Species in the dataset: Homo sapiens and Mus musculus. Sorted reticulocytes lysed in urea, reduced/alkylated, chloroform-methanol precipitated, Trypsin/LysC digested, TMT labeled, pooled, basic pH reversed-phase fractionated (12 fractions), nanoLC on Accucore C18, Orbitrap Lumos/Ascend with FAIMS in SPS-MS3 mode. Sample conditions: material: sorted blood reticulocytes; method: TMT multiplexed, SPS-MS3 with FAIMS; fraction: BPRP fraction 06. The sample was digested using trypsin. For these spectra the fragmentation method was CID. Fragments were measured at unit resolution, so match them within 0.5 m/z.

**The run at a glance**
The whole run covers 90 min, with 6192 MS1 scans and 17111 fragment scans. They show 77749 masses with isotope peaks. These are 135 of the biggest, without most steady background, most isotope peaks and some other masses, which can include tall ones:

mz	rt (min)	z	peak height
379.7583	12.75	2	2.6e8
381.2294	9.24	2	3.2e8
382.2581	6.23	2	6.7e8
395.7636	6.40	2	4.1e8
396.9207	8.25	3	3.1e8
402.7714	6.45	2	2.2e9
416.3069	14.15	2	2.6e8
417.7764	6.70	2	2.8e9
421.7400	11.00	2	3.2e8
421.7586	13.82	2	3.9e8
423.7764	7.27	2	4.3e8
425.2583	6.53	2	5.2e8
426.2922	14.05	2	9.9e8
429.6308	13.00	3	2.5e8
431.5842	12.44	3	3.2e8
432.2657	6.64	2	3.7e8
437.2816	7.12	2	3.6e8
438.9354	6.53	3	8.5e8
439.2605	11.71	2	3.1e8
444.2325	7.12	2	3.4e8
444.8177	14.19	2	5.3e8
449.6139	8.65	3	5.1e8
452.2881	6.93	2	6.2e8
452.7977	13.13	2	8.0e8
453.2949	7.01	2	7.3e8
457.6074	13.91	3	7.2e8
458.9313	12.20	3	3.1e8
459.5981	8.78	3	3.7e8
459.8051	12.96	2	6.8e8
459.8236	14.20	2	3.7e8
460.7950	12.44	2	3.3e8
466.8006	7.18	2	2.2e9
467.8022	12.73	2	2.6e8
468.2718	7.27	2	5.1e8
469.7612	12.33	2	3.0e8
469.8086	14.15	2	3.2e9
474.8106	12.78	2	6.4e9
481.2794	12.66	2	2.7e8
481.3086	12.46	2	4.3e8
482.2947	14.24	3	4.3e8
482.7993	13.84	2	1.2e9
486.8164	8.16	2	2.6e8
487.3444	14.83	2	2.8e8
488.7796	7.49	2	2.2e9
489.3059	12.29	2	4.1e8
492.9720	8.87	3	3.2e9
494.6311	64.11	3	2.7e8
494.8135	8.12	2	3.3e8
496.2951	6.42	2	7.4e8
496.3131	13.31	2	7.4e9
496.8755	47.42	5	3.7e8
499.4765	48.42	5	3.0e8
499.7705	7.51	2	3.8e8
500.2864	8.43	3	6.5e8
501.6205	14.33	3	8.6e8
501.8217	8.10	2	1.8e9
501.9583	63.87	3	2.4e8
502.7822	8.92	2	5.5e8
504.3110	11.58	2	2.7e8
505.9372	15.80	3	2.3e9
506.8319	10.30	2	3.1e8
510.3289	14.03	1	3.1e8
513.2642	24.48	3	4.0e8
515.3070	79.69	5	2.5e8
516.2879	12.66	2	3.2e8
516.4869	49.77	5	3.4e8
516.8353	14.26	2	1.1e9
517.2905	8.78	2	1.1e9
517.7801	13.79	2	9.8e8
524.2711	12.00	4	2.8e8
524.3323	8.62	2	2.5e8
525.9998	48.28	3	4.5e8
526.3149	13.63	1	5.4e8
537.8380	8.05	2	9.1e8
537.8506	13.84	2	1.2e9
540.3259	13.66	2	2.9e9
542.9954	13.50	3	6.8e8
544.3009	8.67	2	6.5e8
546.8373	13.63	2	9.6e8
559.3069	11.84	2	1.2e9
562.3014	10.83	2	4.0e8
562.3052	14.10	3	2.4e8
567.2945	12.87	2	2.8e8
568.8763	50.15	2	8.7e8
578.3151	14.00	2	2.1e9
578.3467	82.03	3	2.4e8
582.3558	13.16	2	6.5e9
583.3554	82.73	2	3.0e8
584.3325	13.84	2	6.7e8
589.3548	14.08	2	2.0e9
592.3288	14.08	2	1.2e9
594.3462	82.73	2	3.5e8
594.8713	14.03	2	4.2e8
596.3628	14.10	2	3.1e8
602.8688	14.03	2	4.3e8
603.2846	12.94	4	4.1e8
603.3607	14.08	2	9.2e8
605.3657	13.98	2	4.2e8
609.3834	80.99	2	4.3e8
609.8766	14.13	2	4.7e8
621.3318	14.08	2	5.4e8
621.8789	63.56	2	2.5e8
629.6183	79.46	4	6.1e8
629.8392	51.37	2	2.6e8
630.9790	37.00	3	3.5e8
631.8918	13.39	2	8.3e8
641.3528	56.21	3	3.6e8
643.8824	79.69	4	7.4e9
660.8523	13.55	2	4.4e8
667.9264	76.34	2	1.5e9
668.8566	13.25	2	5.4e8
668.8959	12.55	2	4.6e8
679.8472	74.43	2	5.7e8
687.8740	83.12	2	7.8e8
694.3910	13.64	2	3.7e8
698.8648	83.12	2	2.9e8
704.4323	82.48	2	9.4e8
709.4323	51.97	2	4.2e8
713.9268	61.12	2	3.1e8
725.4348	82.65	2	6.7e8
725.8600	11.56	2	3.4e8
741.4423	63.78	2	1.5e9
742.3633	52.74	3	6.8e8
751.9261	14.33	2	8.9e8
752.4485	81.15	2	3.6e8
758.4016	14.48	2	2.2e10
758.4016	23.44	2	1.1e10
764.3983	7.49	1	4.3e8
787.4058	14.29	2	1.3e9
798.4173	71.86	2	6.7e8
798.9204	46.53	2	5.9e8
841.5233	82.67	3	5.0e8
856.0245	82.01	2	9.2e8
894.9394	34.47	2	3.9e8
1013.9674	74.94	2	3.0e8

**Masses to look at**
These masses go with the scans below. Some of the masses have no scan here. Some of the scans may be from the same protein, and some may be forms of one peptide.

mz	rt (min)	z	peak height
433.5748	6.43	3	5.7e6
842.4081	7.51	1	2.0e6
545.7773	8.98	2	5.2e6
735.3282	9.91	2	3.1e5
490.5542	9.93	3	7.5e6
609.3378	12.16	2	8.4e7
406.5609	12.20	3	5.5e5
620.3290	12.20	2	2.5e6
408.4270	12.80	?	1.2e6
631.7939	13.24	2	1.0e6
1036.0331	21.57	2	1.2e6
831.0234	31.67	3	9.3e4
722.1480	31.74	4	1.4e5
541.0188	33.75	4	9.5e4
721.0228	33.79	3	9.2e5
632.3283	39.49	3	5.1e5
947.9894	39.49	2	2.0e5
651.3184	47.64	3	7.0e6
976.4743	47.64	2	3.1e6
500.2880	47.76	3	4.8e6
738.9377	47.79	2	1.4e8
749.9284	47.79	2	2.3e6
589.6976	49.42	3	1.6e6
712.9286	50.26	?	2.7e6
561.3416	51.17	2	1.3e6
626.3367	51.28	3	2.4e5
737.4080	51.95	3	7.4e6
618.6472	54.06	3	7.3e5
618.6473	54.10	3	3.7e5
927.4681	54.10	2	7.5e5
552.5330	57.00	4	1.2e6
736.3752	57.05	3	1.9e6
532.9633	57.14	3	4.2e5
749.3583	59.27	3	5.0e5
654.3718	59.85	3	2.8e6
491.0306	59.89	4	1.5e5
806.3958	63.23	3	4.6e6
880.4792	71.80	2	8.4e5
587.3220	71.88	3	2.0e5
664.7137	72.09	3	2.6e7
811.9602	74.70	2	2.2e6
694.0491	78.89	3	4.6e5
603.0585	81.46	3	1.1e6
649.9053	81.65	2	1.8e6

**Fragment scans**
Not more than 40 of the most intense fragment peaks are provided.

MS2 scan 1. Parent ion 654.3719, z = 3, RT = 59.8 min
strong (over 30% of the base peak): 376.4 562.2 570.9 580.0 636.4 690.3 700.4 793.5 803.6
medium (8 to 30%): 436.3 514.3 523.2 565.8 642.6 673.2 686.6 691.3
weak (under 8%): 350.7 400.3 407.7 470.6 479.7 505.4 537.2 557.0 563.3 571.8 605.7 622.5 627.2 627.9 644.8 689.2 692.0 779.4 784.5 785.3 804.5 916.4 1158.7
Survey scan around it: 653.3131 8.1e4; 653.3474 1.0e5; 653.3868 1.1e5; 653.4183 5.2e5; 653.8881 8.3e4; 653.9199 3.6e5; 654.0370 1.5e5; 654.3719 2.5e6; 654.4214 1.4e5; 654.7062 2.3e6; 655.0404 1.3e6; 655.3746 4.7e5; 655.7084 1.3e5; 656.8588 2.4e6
Assignment: (tmt)-AVHYNGSSLLQWK(tmt)
ID confidence: 0.99
From: HECT domain E3 ubiquitin protein ligase 4 (Hectd4, E9Q2E4)
Peak identities: b10 2+ at 636.4, b4 or b11 2+ at 700.4, y2 at 562.2, b9-H2O 2+ at 570.9, y3 at 690.3, y1 at 376.4, b9 2+ at 580.0, b12 2+ at 793.5, y4 at 803.6, b8-H2O 2+ at 514.3, y3-NH3 at 673.2, y3 iso1 at 691.3, b6 2+ at 436.3, b8 2+ at 523.2, y2 iso1 at 563.3, y9-H2O 2+ at 622.5, y5 at 916.4, b5 2+ at 407.7, b12-H2O 2+ at 784.5, b4 2+ at 350.7, b9 at 1158.7, y4 iso1 at 804.5, b2 at 400.3, b7 2+ at 479.7

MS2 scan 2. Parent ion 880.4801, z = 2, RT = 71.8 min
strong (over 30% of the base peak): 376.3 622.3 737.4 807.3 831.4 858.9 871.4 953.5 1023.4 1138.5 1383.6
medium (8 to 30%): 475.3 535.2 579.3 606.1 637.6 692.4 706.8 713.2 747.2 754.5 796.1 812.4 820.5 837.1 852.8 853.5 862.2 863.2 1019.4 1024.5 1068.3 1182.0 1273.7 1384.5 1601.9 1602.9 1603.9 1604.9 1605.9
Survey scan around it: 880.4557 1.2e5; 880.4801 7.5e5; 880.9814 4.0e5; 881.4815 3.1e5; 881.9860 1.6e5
Assignment: (tmt)-FTTLDTDDFVK(tmt)
ID confidence: 0.99
From: Tetratricopeptide repeat protein 7A (Ttc7a, Q8BGB2)
Peak identities: b5 at 807.3, y6 at 953.5, y3 at 622.3, b8 at 1138.5, b7 at 1023.4, y4 at 737.4, y1 at 376.3, p-H2O 2+ at 871.4, y10 at 1383.6, y7 at 1068.3, b3 at 579.3, y10 iso1 at 1384.5, b7 iso1 at 1024.5, b4 at 692.4, y2 at 475.3, y7 2+ at 535.2

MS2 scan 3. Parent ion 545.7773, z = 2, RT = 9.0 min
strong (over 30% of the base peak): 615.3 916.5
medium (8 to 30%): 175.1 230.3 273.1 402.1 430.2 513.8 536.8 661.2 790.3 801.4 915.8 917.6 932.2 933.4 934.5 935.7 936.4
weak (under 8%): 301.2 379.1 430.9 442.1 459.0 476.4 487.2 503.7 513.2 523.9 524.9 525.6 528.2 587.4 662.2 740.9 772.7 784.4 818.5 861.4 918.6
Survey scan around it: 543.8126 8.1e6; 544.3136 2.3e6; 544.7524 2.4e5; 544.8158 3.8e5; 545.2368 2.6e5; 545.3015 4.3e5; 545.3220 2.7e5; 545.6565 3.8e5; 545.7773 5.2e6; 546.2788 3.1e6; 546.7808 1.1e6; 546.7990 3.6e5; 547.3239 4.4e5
Assignment: (tmt)-AEGQWDR
ID confidence: 0.90
From: Tetratricopeptide repeat protein 7A (Ttc7a, Q8BGB2)
Peak identities: b6 at 916.5, b4 at 615.3, p-H2O 2+ at 536.8, y1 at 175.1, b2 at 430.2, y5 at 661.2, b5 at 801.4, y6 at 790.3, y2-NH3 or a1 at 273.1, b6 iso1 at 917.6, a2 at 402.1, b1 at 301.2, b3 at 487.2, y3 at 476.4, y5 iso1 at 662.2, b5-NH3 at 784.4

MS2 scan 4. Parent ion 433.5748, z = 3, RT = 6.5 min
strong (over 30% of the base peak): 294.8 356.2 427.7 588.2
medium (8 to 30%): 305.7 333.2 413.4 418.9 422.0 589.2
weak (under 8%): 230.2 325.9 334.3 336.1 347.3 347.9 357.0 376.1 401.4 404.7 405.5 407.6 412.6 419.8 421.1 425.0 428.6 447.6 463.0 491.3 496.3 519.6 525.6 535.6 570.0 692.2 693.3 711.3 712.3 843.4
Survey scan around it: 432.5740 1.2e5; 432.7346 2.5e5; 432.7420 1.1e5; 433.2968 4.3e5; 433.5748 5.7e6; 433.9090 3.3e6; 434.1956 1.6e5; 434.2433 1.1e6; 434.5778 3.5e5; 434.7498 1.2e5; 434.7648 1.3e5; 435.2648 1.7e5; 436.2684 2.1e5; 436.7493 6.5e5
Assignment: (tmt)-EHNTPDK(tmt)
ID confidence: 0.95
From: HECT domain E3 ubiquitin protein ligase 4 (Hectd4, E9Q2E4)
Peak identities: p-H2O 3+ at 427.7, b4 2+ at 356.2, y3 2+ at 294.8, y3 at 588.2, b3 2+ at 305.7, y3 iso1 at 589.2, b4 at 711.3, b2 at 496.3, y1 at 376.1, y2 at 491.3

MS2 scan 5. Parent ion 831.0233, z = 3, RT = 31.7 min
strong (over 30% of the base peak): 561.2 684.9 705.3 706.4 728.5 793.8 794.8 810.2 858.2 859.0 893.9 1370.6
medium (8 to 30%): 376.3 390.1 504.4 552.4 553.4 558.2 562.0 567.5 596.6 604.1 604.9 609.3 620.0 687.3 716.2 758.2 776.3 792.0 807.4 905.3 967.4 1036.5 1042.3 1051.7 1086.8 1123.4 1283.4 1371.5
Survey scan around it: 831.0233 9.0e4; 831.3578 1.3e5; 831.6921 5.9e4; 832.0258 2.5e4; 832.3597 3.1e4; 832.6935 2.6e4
Assignment: TQC(cam)PAFAEMSC(cam)SPC(cam)GTSDQK(tmt)
ID confidence: 0.99
From: HECT domain E3 ubiquitin protein ligase 4 (Hectd4, E9Q2E4)
Peak identities: y11 2+ at 728.5, y8 2+ at 561.2, y12 2+ at 793.8, y4 at 706.4, b6 at 705.3, b12 at 1370.6, y13 2+ at 858.2, y10 2+ at 684.9, y15 2+ at 967.4, b7 at 776.3, y17 2+ at 1051.7, b9 at 1036.5, b8 at 905.3, y1 at 376.3, b5 at 558.2, b12 iso1 at 1371.5, y9 2+ at 604.9, b6-H2O at 687.3, y5 at 807.4, y2 at 504.4, b3 at 390.1, b11 at 1283.4, b7-H2O at 758.2, b10 at 1123.4

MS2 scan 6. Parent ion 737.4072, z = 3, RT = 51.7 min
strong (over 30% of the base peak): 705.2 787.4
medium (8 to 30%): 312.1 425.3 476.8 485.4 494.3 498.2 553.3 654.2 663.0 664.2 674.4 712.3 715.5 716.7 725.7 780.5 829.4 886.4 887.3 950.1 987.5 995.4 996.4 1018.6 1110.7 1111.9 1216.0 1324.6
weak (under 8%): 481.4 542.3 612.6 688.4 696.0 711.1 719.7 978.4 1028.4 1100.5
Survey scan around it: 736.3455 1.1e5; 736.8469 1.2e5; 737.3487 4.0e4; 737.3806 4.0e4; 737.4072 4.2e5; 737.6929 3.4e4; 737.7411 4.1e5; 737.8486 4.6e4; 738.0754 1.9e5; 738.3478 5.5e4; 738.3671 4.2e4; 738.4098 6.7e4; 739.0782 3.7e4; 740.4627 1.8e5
Assignment: (tmt)-TATNGLVTLDNTNLQIHR
ID confidence: 0.99
From: HECT domain E3 ubiquitin protein ligase 4 (Hectd4, E9Q2E4)
Peak identities: b6 at 787.4, b7 at 886.4, y9 at 1110.7, b5 at 674.4, b14 2+ at 829.4, y4 at 553.3, b16 2+ at 950.1, y12 2+ at 712.3, y9 iso1 at 1111.9, y2 at 312.1, y6 at 780.5, b7 iso1 at 887.3, b17 2+ at 1018.6, y8 at 995.4, y8 2+ at 498.2, b8 2+ at 494.3, y11 2+ at 663.0, y8 iso1 at 996.4, y11 at 1324.6, b8 at 987.5, y3 at 425.3, b9 at 1100.5, y8-NH3 at 978.4, y10 2+ at 612.6

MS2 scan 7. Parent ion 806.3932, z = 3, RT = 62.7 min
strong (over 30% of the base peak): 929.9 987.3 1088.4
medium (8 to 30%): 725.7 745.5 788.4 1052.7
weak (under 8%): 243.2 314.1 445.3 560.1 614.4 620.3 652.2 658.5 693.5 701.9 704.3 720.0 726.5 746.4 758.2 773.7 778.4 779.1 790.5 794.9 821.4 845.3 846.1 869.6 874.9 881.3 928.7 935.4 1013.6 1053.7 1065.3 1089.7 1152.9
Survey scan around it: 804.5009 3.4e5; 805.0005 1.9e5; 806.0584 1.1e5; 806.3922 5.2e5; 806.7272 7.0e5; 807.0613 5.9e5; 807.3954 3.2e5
Assignment: IEAMDPATVEQQEHWFEK(tmt)
ID confidence: 0.99
From: OTU domain-containing protein 5 (Otud5, Q3U2S4)
Peak identities: y13 2+ at 929.9, y16 2+ at 1088.4, y14 2+ at 987.3, y9 2+ at 745.5, y15 2+ at 1052.7, y16 3+ at 725.7, b5 at 560.1, y10 2+ at 794.9, b3 at 314.1, b14 2+ at 790.5, b2 at 243.2, y12 2+ at 881.3, b4 at 445.3, y4-NH3 at 821.4

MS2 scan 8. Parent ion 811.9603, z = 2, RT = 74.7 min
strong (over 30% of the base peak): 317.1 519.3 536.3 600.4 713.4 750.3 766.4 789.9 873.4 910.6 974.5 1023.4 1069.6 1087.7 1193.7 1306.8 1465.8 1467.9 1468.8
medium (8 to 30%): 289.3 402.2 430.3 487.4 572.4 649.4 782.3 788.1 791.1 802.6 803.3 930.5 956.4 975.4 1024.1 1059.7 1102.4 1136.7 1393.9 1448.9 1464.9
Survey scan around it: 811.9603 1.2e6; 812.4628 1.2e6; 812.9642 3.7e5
Assignment: (tmt)-SIGLLC(cam)TIPYTR
ID confidence: 0.99
From: HECT domain E3 ubiquitin protein ligase 4 (Hectd4, E9Q2E4)
Peak identities: y4 at 536.3, b8 at 1087.7, y10 at 1193.7, b4 at 600.4, y7 at 910.6, b8-H2O at 1069.6, y11 at 1306.8, b7 at 974.5, b6 at 873.4, y6 at 750.3, b5 at 713.4, y8 at 1023.4, b1 at 317.1, y5 at 649.4, p-H2O 2+ at 803.3, y9 at 1136.7, b2 at 430.3, b3 at 487.4, a1 at 289.3, a4 at 572.4, a8 at 1059.7, b7-H2O at 956.4, b7 iso1 at 975.4, a2 at 402.2, b11 at 1448.9

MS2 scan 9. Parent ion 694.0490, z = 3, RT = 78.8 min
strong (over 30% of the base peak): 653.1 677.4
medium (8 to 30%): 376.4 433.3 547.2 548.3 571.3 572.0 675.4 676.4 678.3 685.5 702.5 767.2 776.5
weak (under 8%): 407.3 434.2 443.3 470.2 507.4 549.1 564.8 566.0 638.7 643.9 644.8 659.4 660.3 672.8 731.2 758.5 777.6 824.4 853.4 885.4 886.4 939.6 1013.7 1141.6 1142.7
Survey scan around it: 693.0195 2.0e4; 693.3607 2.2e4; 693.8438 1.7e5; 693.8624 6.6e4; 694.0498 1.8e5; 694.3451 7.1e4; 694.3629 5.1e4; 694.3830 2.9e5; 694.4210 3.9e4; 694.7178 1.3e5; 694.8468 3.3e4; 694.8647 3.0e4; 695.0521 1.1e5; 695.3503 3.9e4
Assignment: (tmt)-TLVDNIQQYVEDGK(tmt)
ID confidence: 0.99
From: Phosphatidylinositol 3,4,5-trisphosphate-dependent Rac exchanger 1 protein (Prex1, Q69ZK0)
Peak identities: b9 2+ at 653.1, y4 at 677.4, b10 2+ at 702.5, y2 at 433.3, b8 2+ at 571.3, y5 at 776.5, b11 2+ at 767.2, y1 at 376.4, y4-H2O at 659.4, b6 at 885.4, y5 iso1 at 777.6, b7 at 1013.7, b9-H2O 2+ at 643.9, b7 2+ at 507.4, y2 iso1 at 434.2, b6 iso1 at 886.4, b12 2+ at 824.4, y6 at 939.6, b8 at 1141.6

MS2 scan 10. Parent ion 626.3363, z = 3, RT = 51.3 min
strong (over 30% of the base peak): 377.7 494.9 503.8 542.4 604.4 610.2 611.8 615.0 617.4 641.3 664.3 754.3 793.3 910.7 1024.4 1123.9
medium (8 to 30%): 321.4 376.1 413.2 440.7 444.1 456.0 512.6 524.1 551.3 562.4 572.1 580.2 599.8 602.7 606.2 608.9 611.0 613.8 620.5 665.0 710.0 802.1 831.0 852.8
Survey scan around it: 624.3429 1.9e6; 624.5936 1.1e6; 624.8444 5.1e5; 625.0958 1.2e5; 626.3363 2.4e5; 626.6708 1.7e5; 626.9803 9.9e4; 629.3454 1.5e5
Assignment: (tmt)-SFSLESSGVLVEHTR
ID confidence: 0.99
From: WD repeat-containing protein 90 (Wdr90, Q6ZPG2)
Peak identities: y5 at 641.3, y4 at 542.4, b8-H2O 2+ at 503.8, y6 at 754.3, b5 at 793.3, b8 at 1024.4, y6 2+ at 377.7, y8 at 910.7, b4 or y12 2+ at 664.3, y3 at 413.2, b9 2+ at 562.4, b8 2+ at 512.6, y8 2+ at 456.0, b3 at 551.3, y5 2+ at 321.4, p-H2O 3+ at 620.5

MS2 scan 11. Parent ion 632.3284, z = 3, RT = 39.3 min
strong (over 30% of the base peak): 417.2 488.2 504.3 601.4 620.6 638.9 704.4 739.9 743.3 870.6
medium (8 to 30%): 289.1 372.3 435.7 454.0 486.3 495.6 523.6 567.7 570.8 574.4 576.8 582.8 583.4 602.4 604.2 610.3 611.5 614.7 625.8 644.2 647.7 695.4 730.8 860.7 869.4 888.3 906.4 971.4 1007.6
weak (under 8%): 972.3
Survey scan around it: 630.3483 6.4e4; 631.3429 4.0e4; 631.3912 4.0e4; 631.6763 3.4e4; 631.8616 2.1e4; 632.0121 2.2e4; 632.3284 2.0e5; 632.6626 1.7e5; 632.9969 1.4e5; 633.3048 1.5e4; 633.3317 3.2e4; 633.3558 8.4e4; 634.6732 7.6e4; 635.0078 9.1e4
Assignment: (tmt)-DGEIVYTGTELAQNR
ID confidence: 0.99
From: E3 ubiquitin-protein ligase HERC2 (Herc2, Q4U2R1)
Peak identities: b11 2+ at 704.4, b12 2+ at 739.9, b5 at 743.3, y4 at 488.2, b10-H2O 2+ at 638.9, b7 2+ at 504.3, y3 at 417.2, y5 at 601.4, b6 at 906.4, b9-H2O 2+ at 574.4, b10 2+ at 647.7, b11-H2O 2+ at 695.4, b4 at 644.2, b5 2+ at 372.3, b9 2+ at 583.4, y10 2+ at 576.8, y2 at 289.1, y8-H2O 2+ at 435.7, y9-H2O 2+ at 486.3, y5 iso1 at 602.4, b12-H2O 2+ at 730.8, b7 at 1007.6, y8 or b6-H2O at 888.3

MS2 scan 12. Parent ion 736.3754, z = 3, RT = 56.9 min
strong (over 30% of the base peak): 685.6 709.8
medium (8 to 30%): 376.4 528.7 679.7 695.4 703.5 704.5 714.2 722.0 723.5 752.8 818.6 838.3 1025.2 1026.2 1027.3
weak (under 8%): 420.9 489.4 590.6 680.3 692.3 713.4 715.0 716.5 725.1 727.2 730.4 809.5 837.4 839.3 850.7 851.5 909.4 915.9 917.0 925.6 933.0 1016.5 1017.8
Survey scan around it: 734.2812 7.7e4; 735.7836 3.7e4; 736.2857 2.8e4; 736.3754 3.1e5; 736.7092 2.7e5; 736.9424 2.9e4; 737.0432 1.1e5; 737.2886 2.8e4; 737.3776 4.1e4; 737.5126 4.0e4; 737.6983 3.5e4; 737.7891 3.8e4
Assignment: (tmt)-NYTDDAIETDDLTIK(tmt) with a sodium ion in place of a proton (+21.982 Da); the site is not settled
ID confidence: 0.90
From: Proteasome subunit alpha type-7 (Psma7, Q9Z2U0)
Peak identities: y10 2+ at 685.6, b11 2+ at 752.8, y4 at 703.5, b5 at 838.3, b10 2+ or a4 at 695.4, b4 at 723.5, y1 at 376.4, y7 2+ at 528.7, y5 at 818.6, b5 iso1 at 839.3, b12 2+ at 809.5, b6 at 909.4, y3 at 590.6

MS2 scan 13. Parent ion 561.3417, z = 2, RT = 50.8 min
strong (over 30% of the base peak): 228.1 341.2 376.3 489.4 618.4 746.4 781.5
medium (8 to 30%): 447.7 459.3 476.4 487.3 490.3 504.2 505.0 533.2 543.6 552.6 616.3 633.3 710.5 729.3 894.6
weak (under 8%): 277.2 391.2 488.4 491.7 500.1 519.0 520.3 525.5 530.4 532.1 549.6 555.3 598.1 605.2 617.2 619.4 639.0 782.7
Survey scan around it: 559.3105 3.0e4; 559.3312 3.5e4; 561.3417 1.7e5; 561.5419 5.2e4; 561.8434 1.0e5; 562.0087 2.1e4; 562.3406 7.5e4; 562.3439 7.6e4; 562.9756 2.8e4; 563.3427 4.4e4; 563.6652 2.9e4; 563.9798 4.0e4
Assignment: LNLYELK(tmt)
ID confidence: 0.99
From: Proteasome subunit beta type-3 (Psmb3, Q9R1P1)
Peak identities: y3 at 618.4, y1 at 376.3, y4 at 781.5, y2 at 489.4, b2 at 228.1, b3 at 341.2, b6 at 746.4, b5 at 633.3, p-H2O 2+ at 552.6, b4 at 504.2, y5 at 894.6, b6-NH3 at 729.3, y2 iso1 at 490.3, y5 2+ at 447.7, b5-NH3 at 616.3, b4-NH3 at 487.3, y6 2+ at 505.0, y3 iso1 at 619.4, a5 at 605.2, y4 2+ at 391.2, b4-NH3 iso1 at 488.4, b5-NH3 iso1 at 617.2

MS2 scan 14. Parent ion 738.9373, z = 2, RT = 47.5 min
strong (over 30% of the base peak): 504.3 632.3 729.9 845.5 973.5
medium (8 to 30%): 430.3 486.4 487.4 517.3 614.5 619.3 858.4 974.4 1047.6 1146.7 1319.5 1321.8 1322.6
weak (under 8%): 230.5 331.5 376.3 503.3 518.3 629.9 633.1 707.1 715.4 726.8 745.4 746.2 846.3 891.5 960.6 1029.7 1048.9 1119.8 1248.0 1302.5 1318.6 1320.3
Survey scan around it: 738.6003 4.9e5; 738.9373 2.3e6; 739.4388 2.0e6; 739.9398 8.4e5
Assignment: (tmt)-TVSDLIDQK(tmt)
ID confidence: 0.99
From: Eukaryotic translation initiation factor 3 subunit L (Eif3l, Q8QZY1)
Peak identities: b7 at 973.5, y2 at 504.3, b4 at 632.3, y5 at 845.5, p-H2O 2+ at 729.9, b6 at 858.4, y7 at 1047.6, b2 at 430.3, b3 at 517.3, y3 at 619.3, y8 at 1146.7, b7 iso1 at 974.4, y2-H2O at 486.4, y7-H2O at 1029.7, b5 at 745.4, y6 at 960.6, y1 at 376.3, y5 iso1 at 846.3, y4-NH3 at 715.4, b3 iso1 at 518.3

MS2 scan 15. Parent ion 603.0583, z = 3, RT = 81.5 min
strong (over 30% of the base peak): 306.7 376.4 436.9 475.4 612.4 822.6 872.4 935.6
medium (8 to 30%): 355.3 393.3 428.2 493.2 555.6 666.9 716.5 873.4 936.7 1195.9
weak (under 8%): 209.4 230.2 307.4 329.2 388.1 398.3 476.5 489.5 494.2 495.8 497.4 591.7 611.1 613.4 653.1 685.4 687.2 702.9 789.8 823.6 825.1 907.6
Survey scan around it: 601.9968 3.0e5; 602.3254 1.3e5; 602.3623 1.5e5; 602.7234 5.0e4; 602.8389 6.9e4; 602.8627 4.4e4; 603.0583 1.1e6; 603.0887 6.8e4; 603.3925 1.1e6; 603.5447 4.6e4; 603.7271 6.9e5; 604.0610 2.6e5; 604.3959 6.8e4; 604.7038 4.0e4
Assignment: (tmt)-VLLGPLLPYHVK(tmt)
ID confidence: 0.99
From: HAUS augmin-like complex subunit 5 (Haus5, Q9D786)
Peak identities: y5 2+ at 436.9, y3 or b4 at 612.4, b7 at 935.6, y3 2+ or b4 2+ at 306.7, y5 at 872.4, y1 at 376.4, b6 at 822.6, y2 at 475.4, b10 2+ at 666.9, b11 2+ at 716.5, b9 or y8 at 1195.9, y6 2+ at 493.2, b7 iso1 at 936.7, b3 at 555.6, y5 iso1 at 873.4, b5 2+ at 355.3, b6 iso1 at 823.6, y2 iso1 at 476.5, b1 at 329.2

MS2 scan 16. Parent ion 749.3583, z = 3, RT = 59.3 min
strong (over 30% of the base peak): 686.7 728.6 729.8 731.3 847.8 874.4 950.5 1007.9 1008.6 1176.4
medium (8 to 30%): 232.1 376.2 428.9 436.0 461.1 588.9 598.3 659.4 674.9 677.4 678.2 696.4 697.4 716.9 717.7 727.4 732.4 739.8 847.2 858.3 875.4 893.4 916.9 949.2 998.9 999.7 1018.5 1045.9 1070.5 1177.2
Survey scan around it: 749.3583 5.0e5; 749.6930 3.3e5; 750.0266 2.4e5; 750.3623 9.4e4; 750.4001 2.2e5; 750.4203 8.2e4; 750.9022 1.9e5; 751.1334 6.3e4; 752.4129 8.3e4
Assignment: (tmt)-DGAWTNPVGTC(cam)LFHNN(deam)GR
ID confidence: 0.98
From: HECT domain E3 ubiquitin protein ligase 4 (Hectd4, E9Q2E4)
Peak identities: b6 at 874.4, b16 2+ at 1007.9, y12 2+ at 686.7, b15 2+ at 950.5, y10 at 1176.4, y10 2+ at 588.9, y4 at 461.1, y6-H2O at 727.4, y2 at 232.1, b4 at 659.4, y5 at 598.3, y10 iso1 at 1177.2, b6 iso1 at 875.4, y8 at 1018.5, b8 at 1070.5, b16-H2O 2+ at 998.9, y7 at 858.3, b14 2+ at 893.4

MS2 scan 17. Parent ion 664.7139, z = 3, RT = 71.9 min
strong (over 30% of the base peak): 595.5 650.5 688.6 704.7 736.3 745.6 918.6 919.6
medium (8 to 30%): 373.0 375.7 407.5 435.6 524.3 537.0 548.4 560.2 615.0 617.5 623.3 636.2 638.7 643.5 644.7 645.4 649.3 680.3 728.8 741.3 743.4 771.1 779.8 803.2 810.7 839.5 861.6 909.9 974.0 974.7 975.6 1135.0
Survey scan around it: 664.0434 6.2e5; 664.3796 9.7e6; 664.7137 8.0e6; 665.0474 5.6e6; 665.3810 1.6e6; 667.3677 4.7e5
Assignment: (tmt)-ANR(me2)FLSTAAVSLMTPR
ID confidence: 0.35
From: E3 ubiquitin-protein ligase RNF123 (Rnf123, Q5XPI3), if the peptide is right
Peak identities: y6 at 704.7, b9 2+ at 595.5, b12-H2O 2+ at 736.3, b11 2+ at 688.6, b8 2+ at 560.2, y5 at 617.5, b10-H2O 2+ at 636.2, b13 2+ at 810.7, b15 2+ at 909.9

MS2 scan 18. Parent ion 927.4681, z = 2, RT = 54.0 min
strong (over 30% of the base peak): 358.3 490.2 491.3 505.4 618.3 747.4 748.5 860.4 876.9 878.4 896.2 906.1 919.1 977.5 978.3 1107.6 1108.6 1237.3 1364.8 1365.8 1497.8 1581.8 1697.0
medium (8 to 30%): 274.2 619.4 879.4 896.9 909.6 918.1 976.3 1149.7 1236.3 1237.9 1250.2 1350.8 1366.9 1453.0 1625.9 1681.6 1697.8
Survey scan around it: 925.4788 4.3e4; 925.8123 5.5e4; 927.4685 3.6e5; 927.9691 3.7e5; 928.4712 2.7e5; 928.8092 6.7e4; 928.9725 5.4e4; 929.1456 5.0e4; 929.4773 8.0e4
Assignment: (tmt)-QFIEMVNGTDSEVR
ID confidence: 0.99
From: Ran-binding protein 9 (Ranbp9, P69566)
Peak identities: b4 at 747.4, y4 at 490.2, b2 at 505.4, b5 at 878.4, b1 at 358.3, b6 at 977.5, b3 at 618.3, b5-H2O at 860.4, y10 at 1107.6, b10 at 1364.8, y2 at 274.2, b3 iso1 at 619.4, y11 at 1236.3, y9 at 976.3, p-H2O 2+ at 918.1, b5 iso1 at 879.4

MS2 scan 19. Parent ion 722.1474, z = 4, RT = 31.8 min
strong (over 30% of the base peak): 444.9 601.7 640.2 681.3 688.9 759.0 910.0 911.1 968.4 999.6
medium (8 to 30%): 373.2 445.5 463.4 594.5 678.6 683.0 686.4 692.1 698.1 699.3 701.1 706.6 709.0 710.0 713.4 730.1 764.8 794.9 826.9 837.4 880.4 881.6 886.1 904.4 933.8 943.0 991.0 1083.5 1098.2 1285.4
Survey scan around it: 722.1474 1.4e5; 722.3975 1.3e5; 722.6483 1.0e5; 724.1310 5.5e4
Assignment: (tmt)-GK(tmt)EDISQNK(tmt)DDSSLSMSK(tmt)
ID confidence: 0.99
From: Oxysterol-binding protein-related protein 8 (Osbpl8, B9EJ86)
Peak identities: b11 3+ at 640.2, y14 2+ at 999.6, b4 2+ at 444.9, b10 3+ at 601.7, y7 at 968.4, y4 at 681.3, y2 at 463.4, y6 at 881.6, y3 at 594.5, y8 at 1083.5, y13 2+ at 943.0

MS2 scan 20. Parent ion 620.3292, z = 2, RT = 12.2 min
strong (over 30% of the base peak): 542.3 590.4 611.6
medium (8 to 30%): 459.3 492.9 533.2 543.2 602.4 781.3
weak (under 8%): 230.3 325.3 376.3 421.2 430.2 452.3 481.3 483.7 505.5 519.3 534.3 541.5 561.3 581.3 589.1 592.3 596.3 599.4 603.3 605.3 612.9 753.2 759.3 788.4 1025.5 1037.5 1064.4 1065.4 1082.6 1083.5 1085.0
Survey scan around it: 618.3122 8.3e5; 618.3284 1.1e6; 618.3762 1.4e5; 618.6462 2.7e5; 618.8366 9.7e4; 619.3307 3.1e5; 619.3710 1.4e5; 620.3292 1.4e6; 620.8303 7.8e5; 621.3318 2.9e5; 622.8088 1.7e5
Assignment: (tmt)-AELSEGQVR with a sodium ion in place of a proton (+21.982 Da); the site is not settled
ID confidence: 0.35
From: Isoform 2 of Tropomyosin alpha-1 chain (TPM1, P09493-2, Homo sapiens) (or a close relative), if the peptide is right
Peak identities: p-H2O 2+ at 611.6, a4 at 602.4, y4 at 459.3, b5 at 781.3, b8 at 1065.4, a8 at 1037.5, y4 2+ at 230.3, b2 at 430.2, a5 at 753.2, y5-H2O at 592.3

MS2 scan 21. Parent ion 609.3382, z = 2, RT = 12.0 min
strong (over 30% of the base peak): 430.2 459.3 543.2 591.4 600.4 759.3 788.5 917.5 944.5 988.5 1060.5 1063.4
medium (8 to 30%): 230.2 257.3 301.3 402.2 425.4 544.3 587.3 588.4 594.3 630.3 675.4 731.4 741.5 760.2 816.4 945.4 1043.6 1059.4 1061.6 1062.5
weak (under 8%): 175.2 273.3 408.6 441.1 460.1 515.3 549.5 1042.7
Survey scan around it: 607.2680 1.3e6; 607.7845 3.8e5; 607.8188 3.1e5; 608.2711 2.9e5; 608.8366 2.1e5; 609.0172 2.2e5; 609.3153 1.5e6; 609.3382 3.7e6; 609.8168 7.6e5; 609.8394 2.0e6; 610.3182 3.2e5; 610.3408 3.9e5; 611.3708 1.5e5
Assignment: (tmt)-AELSEGQVR
ID confidence: 0.99
From: Isoform 2 of Tropomyosin alpha-1 chain (TPM1, P09493-2, Homo sapiens) (or a close relative)
Peak identities: y4 at 459.3, b5 at 759.3, p-H2O 2+ at 600.4, b7 at 944.5, b2 at 430.2, y7 at 788.5, b3 at 543.2, y8 at 917.5, y6 at 675.4, b5 iso1 at 760.2, b8 at 1043.6, b4 at 630.3, y4 2+ at 230.2, b5-H2O at 741.5, a5 at 731.4, y2-NH3 at 257.3, b1 at 301.3, b6 at 816.4, y5 at 588.4, y3 or a2 at 402.2, b3 iso1 at 544.3, b7 iso1 at 945.4, a1 at 273.3, y4 iso1 at 460.1, y4-H2O at 441.1, a3 at 515.3, y1 at 175.2

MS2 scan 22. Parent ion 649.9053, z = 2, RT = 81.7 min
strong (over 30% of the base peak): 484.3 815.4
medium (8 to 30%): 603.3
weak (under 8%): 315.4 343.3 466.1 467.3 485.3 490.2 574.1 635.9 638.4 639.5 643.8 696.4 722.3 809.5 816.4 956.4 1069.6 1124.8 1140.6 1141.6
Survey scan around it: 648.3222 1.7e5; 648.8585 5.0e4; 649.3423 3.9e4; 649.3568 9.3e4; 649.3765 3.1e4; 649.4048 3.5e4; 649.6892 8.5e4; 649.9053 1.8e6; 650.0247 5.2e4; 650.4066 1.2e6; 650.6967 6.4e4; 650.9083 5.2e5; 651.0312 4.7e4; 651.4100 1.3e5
Assignment: (tmt)-LFLPDPVLR
ID confidence: 0.99
From: WD repeat-containing protein 90 (Wdr90, Q6ZPG2)
Peak identities: y4 at 484.3, b5 at 815.4, b3 at 603.3, b5 iso1 at 816.4, y4 iso1 at 485.3, b1 at 343.3, y6 at 696.4, b2 at 490.2, y8 at 956.4, y4-NH3 at 467.3, b8 at 1124.8

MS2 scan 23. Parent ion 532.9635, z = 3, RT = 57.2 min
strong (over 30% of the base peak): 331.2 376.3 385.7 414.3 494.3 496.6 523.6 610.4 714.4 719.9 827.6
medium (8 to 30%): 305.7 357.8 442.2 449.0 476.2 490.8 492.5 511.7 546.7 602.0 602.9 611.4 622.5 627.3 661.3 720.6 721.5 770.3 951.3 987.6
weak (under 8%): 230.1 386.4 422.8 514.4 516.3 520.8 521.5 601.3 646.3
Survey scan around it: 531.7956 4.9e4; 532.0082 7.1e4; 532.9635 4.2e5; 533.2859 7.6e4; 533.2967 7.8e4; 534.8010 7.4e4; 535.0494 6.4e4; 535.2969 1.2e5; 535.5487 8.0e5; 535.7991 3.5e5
Assignment: (tmt)-ELELLC(cam)SM(ox)K(tmt)
ID confidence: 0.99
From: HECT domain E3 ubiquitin protein ligase 4 (Hectd4, E9Q2E4)
Peak identities: y4 2+ at 385.7, b5 at 827.6, b5 2+ at 414.3, y3 at 610.4, y1 at 376.3, y2 at 523.6, b4 at 714.4, b6 2+ at 494.3, a1 at 331.2, y3 2+ at 305.7, y4 at 770.3, y5 2+ at 442.2, b6 at 987.6, b4 2+ at 357.8, b3 at 601.3

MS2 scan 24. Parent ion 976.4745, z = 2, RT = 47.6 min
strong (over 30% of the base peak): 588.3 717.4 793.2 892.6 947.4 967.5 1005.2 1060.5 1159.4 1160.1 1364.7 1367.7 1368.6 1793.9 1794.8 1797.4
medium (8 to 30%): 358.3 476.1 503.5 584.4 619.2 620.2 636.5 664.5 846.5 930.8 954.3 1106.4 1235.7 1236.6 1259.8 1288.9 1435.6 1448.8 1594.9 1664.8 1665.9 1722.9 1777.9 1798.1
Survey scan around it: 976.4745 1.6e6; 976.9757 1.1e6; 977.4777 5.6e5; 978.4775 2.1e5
Assignment: (tmt)-GGC(cam)C(cam)EVITEEASAALR
ID confidence: 0.99
From: HECT domain E3 ubiquitin protein ligase 4 (Hectd4, E9Q2E4)
Peak identities: b5 at 793.2, b6 at 892.6, b7 at 1005.2, y6 at 588.3, y9 at 947.4, b10 at 1364.7, y10 at 1060.5, p-H2O 2+ at 967.5, y11 at 1159.4, y7 at 717.4, b9 at 1235.7, b11 at 1435.6, y13 at 1448.8, b15 at 1777.9, b14 at 1664.8, b8 at 1106.4, a3 at 476.1, y8 at 846.5, y12 at 1288.9, b9 iso1 at 1236.6, b4 at 664.5

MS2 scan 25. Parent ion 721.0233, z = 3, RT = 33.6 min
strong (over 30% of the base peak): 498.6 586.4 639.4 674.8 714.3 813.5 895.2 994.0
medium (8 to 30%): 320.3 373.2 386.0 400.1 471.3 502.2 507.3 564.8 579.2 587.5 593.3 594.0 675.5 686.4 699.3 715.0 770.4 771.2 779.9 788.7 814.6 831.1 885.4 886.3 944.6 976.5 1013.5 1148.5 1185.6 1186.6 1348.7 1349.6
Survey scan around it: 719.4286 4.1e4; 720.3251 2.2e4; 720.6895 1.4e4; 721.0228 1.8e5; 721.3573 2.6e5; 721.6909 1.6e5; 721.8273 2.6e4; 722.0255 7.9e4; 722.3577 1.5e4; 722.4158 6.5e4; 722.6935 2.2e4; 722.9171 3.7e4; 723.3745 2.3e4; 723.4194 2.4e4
Assignment: (tmt)-AVADQVYGDQDMHEVVR
ID confidence: 0.99
From: OTU domain-containing protein 5 (Otud5, Q3U2S4)
Peak identities: b6 at 813.5, b4 at 586.4, y11 2+ at 674.8, b14 2+ at 895.2, b5 at 714.3, b16 2+ at 994.0, y5 at 639.4, y4 at 502.2, b15 2+ at 944.6, b7 at 976.5, y7 at 885.4, y10 at 1185.6, b6 iso1 at 814.6, b3 at 471.3, y11 iso1 at 1349.6, y11 at 1348.7, y13 2+ at 788.7, y6 at 770.4, y10 2+ at 593.3, y3 at 373.2, b9 at 1148.5, y8 2+ at 507.3, y7 iso1 at 886.3, y8 at 1013.5, y9 2+ at 564.8, b2 at 400.1, y6 2+ at 386.0, y5 2+ at 320.3, a5 at 686.4, b4 iso1 at 587.5

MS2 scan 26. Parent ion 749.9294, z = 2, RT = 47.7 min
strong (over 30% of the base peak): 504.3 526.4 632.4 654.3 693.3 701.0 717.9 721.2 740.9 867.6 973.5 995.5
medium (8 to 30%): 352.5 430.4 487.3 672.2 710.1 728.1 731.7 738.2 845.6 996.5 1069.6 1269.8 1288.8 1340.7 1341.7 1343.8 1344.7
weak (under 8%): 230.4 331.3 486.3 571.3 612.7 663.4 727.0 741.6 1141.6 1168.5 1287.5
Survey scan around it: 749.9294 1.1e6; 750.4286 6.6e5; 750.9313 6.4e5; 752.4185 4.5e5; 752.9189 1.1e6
Compared with scan 14, this peptide measures about 21.98 Da heavier. Shared peaks include that scan's b2, b4 and y2. Shifted by that mass: that scan's b7 to 995.5, y5 to 867.6, y7 to 1069.6.
Assignment: (tmt)-TVSDLIDQK(tmt) plus a sodium ion in place of a proton (+21.982 Da), site not determined
ID confidence: 0.90
From: Eukaryotic translation initiation factor 3 subunit L (Eif3l, Q8QZY1)
Peak identities: y7-H2O 2+ at 526.4, b7 at 995.5, y2 at 504.3, y5 at 867.6, p-H2O 2+ at 740.9, b4 at 632.4, y2-NH3 at 487.3, b2 at 430.4, y7 at 1069.6, b7 iso1 at 996.5, b1 at 331.3, y2-H2O at 486.3

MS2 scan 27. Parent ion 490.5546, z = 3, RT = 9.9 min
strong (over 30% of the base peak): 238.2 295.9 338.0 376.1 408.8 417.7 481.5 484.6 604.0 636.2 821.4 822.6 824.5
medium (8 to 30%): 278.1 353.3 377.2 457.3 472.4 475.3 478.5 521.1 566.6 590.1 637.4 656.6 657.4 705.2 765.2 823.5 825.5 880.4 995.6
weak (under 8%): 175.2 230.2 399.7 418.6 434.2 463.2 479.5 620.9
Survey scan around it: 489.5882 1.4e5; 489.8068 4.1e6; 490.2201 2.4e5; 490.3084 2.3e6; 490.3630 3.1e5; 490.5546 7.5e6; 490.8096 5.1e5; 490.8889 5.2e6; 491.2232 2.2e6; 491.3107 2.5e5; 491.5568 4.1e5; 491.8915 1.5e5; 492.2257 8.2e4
Assignment: (tmt)-FGSDEDDHYR
ID confidence: 0.99
From: HECT domain E3 ubiquitin protein ligase 4 (Hectd4, E9Q2E4)
Peak identities: b4 at 636.2, p-H2O 3+ at 484.6, y6 2+ at 417.7, y2 at 338.0, y4 2+ at 295.9, y3 2+ at 238.2, y5 2+ at 353.3, y5 at 705.2, y4 at 590.1, b6 at 880.4, y3 or y7 2+ at 475.3, b5 at 765.2, b3 at 521.1, b8 2+ at 566.6, b2 at 434.2, y1 at 175.2

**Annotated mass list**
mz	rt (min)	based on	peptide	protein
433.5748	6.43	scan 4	(tmt)-EHNTPDK(tmt)	Hectd4
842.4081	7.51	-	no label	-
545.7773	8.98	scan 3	(tmt)-AEGQWDR	Ttc7a
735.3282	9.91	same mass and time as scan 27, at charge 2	(tmt)-FGSDEDDHYR	Hectd4
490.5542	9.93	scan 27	(tmt)-FGSDEDDHYR	Hectd4
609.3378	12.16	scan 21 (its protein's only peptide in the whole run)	(tmt)-AELSEGQVR	TPM1 (or a close relative) (rests on one peptide)
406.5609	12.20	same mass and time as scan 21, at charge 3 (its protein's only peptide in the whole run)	(tmt)-AELSEGQVR	TPM1 (or a close relative) (rests on one peptide)
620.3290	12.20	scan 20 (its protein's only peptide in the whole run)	(tmt)-AELSEGQVR and a sodium ion in place of a proton (+21.982 Da), position not fixed by the fragments (only a guess)	TPM1 (or a close relative), if the peptide is right (rests on one peptide)
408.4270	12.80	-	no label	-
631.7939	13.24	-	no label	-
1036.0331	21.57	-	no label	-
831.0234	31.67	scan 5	TQC(cam)PAFAEMSC(cam)SPC(cam)GTSDQK(tmt)	Hectd4
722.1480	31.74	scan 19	(tmt)-GK(tmt)EDISQNK(tmt)DDSSLSMSK(tmt)	Osbpl8
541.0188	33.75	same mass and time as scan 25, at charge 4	(tmt)-AVADQVYGDQDMHEVVR	Otud5
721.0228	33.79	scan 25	(tmt)-AVADQVYGDQDMHEVVR	Otud5
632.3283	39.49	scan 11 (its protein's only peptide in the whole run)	(tmt)-DGEIVYTGTELAQNR	Herc2 (rests on one peptide)
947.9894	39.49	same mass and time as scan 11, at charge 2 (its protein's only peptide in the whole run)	(tmt)-DGEIVYTGTELAQNR	Herc2 (rests on one peptide)
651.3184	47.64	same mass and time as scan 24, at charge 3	(tmt)-GGC(cam)C(cam)EVITEEASAALR	Hectd4
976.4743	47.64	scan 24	(tmt)-GGC(cam)C(cam)EVITEEASAALR	Hectd4
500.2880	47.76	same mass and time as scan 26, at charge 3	(tmt)-TVSDLIDQK(tmt) with a sodium ion in place of a proton (+21.982 Da) (unlocalised)	Eif3l
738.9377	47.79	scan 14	(tmt)-TVSDLIDQK(tmt)	Eif3l
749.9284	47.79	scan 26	(tmt)-TVSDLIDQK(tmt), carrying a sodium ion in place of a proton (+21.982 Da) at an undetermined site	Eif3l
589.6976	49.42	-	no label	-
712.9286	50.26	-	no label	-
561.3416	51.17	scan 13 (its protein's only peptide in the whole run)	LNLYELK(tmt)	Psmb3 (rests on one peptide)
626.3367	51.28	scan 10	(tmt)-SFSLESSGVLVEHTR	Wdr90
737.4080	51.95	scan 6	(tmt)-TATNGLVTLDNTNLQIHR	Hectd4
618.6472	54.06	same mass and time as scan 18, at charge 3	(tmt)-QFIEMVNGTDSEVR	Ranbp9
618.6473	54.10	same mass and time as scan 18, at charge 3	(tmt)-QFIEMVNGTDSEVR	Ranbp9
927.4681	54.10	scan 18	(tmt)-QFIEMVNGTDSEVR	Ranbp9
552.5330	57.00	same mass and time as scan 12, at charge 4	(tmt)-NYTDDAIETDDLTIK(tmt) and a sodium ion in place of a proton (+21.982 Da), position not fixed by the fragments	Psma7
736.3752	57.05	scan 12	(tmt)-NYTDDAIETDDLTIK(tmt) + a sodium ion in place of a proton (+21.982 Da) (site open)	Psma7
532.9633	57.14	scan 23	(tmt)-ELELLC(cam)SM(ox)K(tmt)	Hectd4
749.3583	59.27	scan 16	(tmt)-DGAWTNPVGTC(cam)LFHNN(deam)GR	Hectd4
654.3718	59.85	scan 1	(tmt)-AVHYNGSSLLQWK(tmt)	Hectd4
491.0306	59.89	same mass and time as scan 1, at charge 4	(tmt)-AVHYNGSSLLQWK(tmt)	Hectd4
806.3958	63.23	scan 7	IEAMDPATVEQQEHWFEK(tmt)	Otud5
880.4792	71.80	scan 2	(tmt)-FTTLDTDDFVK(tmt)	Ttc7a
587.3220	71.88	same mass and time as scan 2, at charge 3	(tmt)-FTTLDTDDFVK(tmt)	Ttc7a
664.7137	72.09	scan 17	(tmt)-ANR(me2)FLSTAAVSLMTPR (only a guess)	Rnf123, if the peptide is right
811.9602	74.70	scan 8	(tmt)-SIGLLC(cam)TIPYTR	Hectd4
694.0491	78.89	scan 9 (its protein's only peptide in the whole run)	(tmt)-TLVDNIQQYVEDGK(tmt)	Prex1 (rests on one peptide)
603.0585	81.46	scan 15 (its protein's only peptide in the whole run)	(tmt)-VLLGPLLPYHVK(tmt)	Haus5 (rests on one peptide)
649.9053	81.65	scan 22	(tmt)-LFLPDPVLR	Wdr90

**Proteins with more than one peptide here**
- Scans 1, 4, 5, 6, 8, 16, 23, 24 and 27: 9 peptides of HECT domain E3 ubiquitin protein ligase 4 (Hectd4, E9Q2E4). These scans cover residues 827-836, 1017-1036, 1167-1173, 1422-1430, 1692-1703, 2001-2016, 2449-2479 and 2840-2857 of its 4418 residues.
- Scans 2 and 3: 2 peptides of Tetratricopeptide repeat protein 7A (Ttc7a, Q8BGB2). These scans cover residues 22-28 and 57-67 of its 858 residues.
- Scans 7 and 25: 2 peptides of OTU domain-containing protein 5 (Otud5, Q3U2S4). These scans cover residues 188-205 and 228-244 of its 566 residues.
- Scans 10 and 22: 2 peptides of WD repeat-containing protein 90 (Wdr90, Q6ZPG2). These scans cover residues 414-422 and 830-844 of its 1874 residues.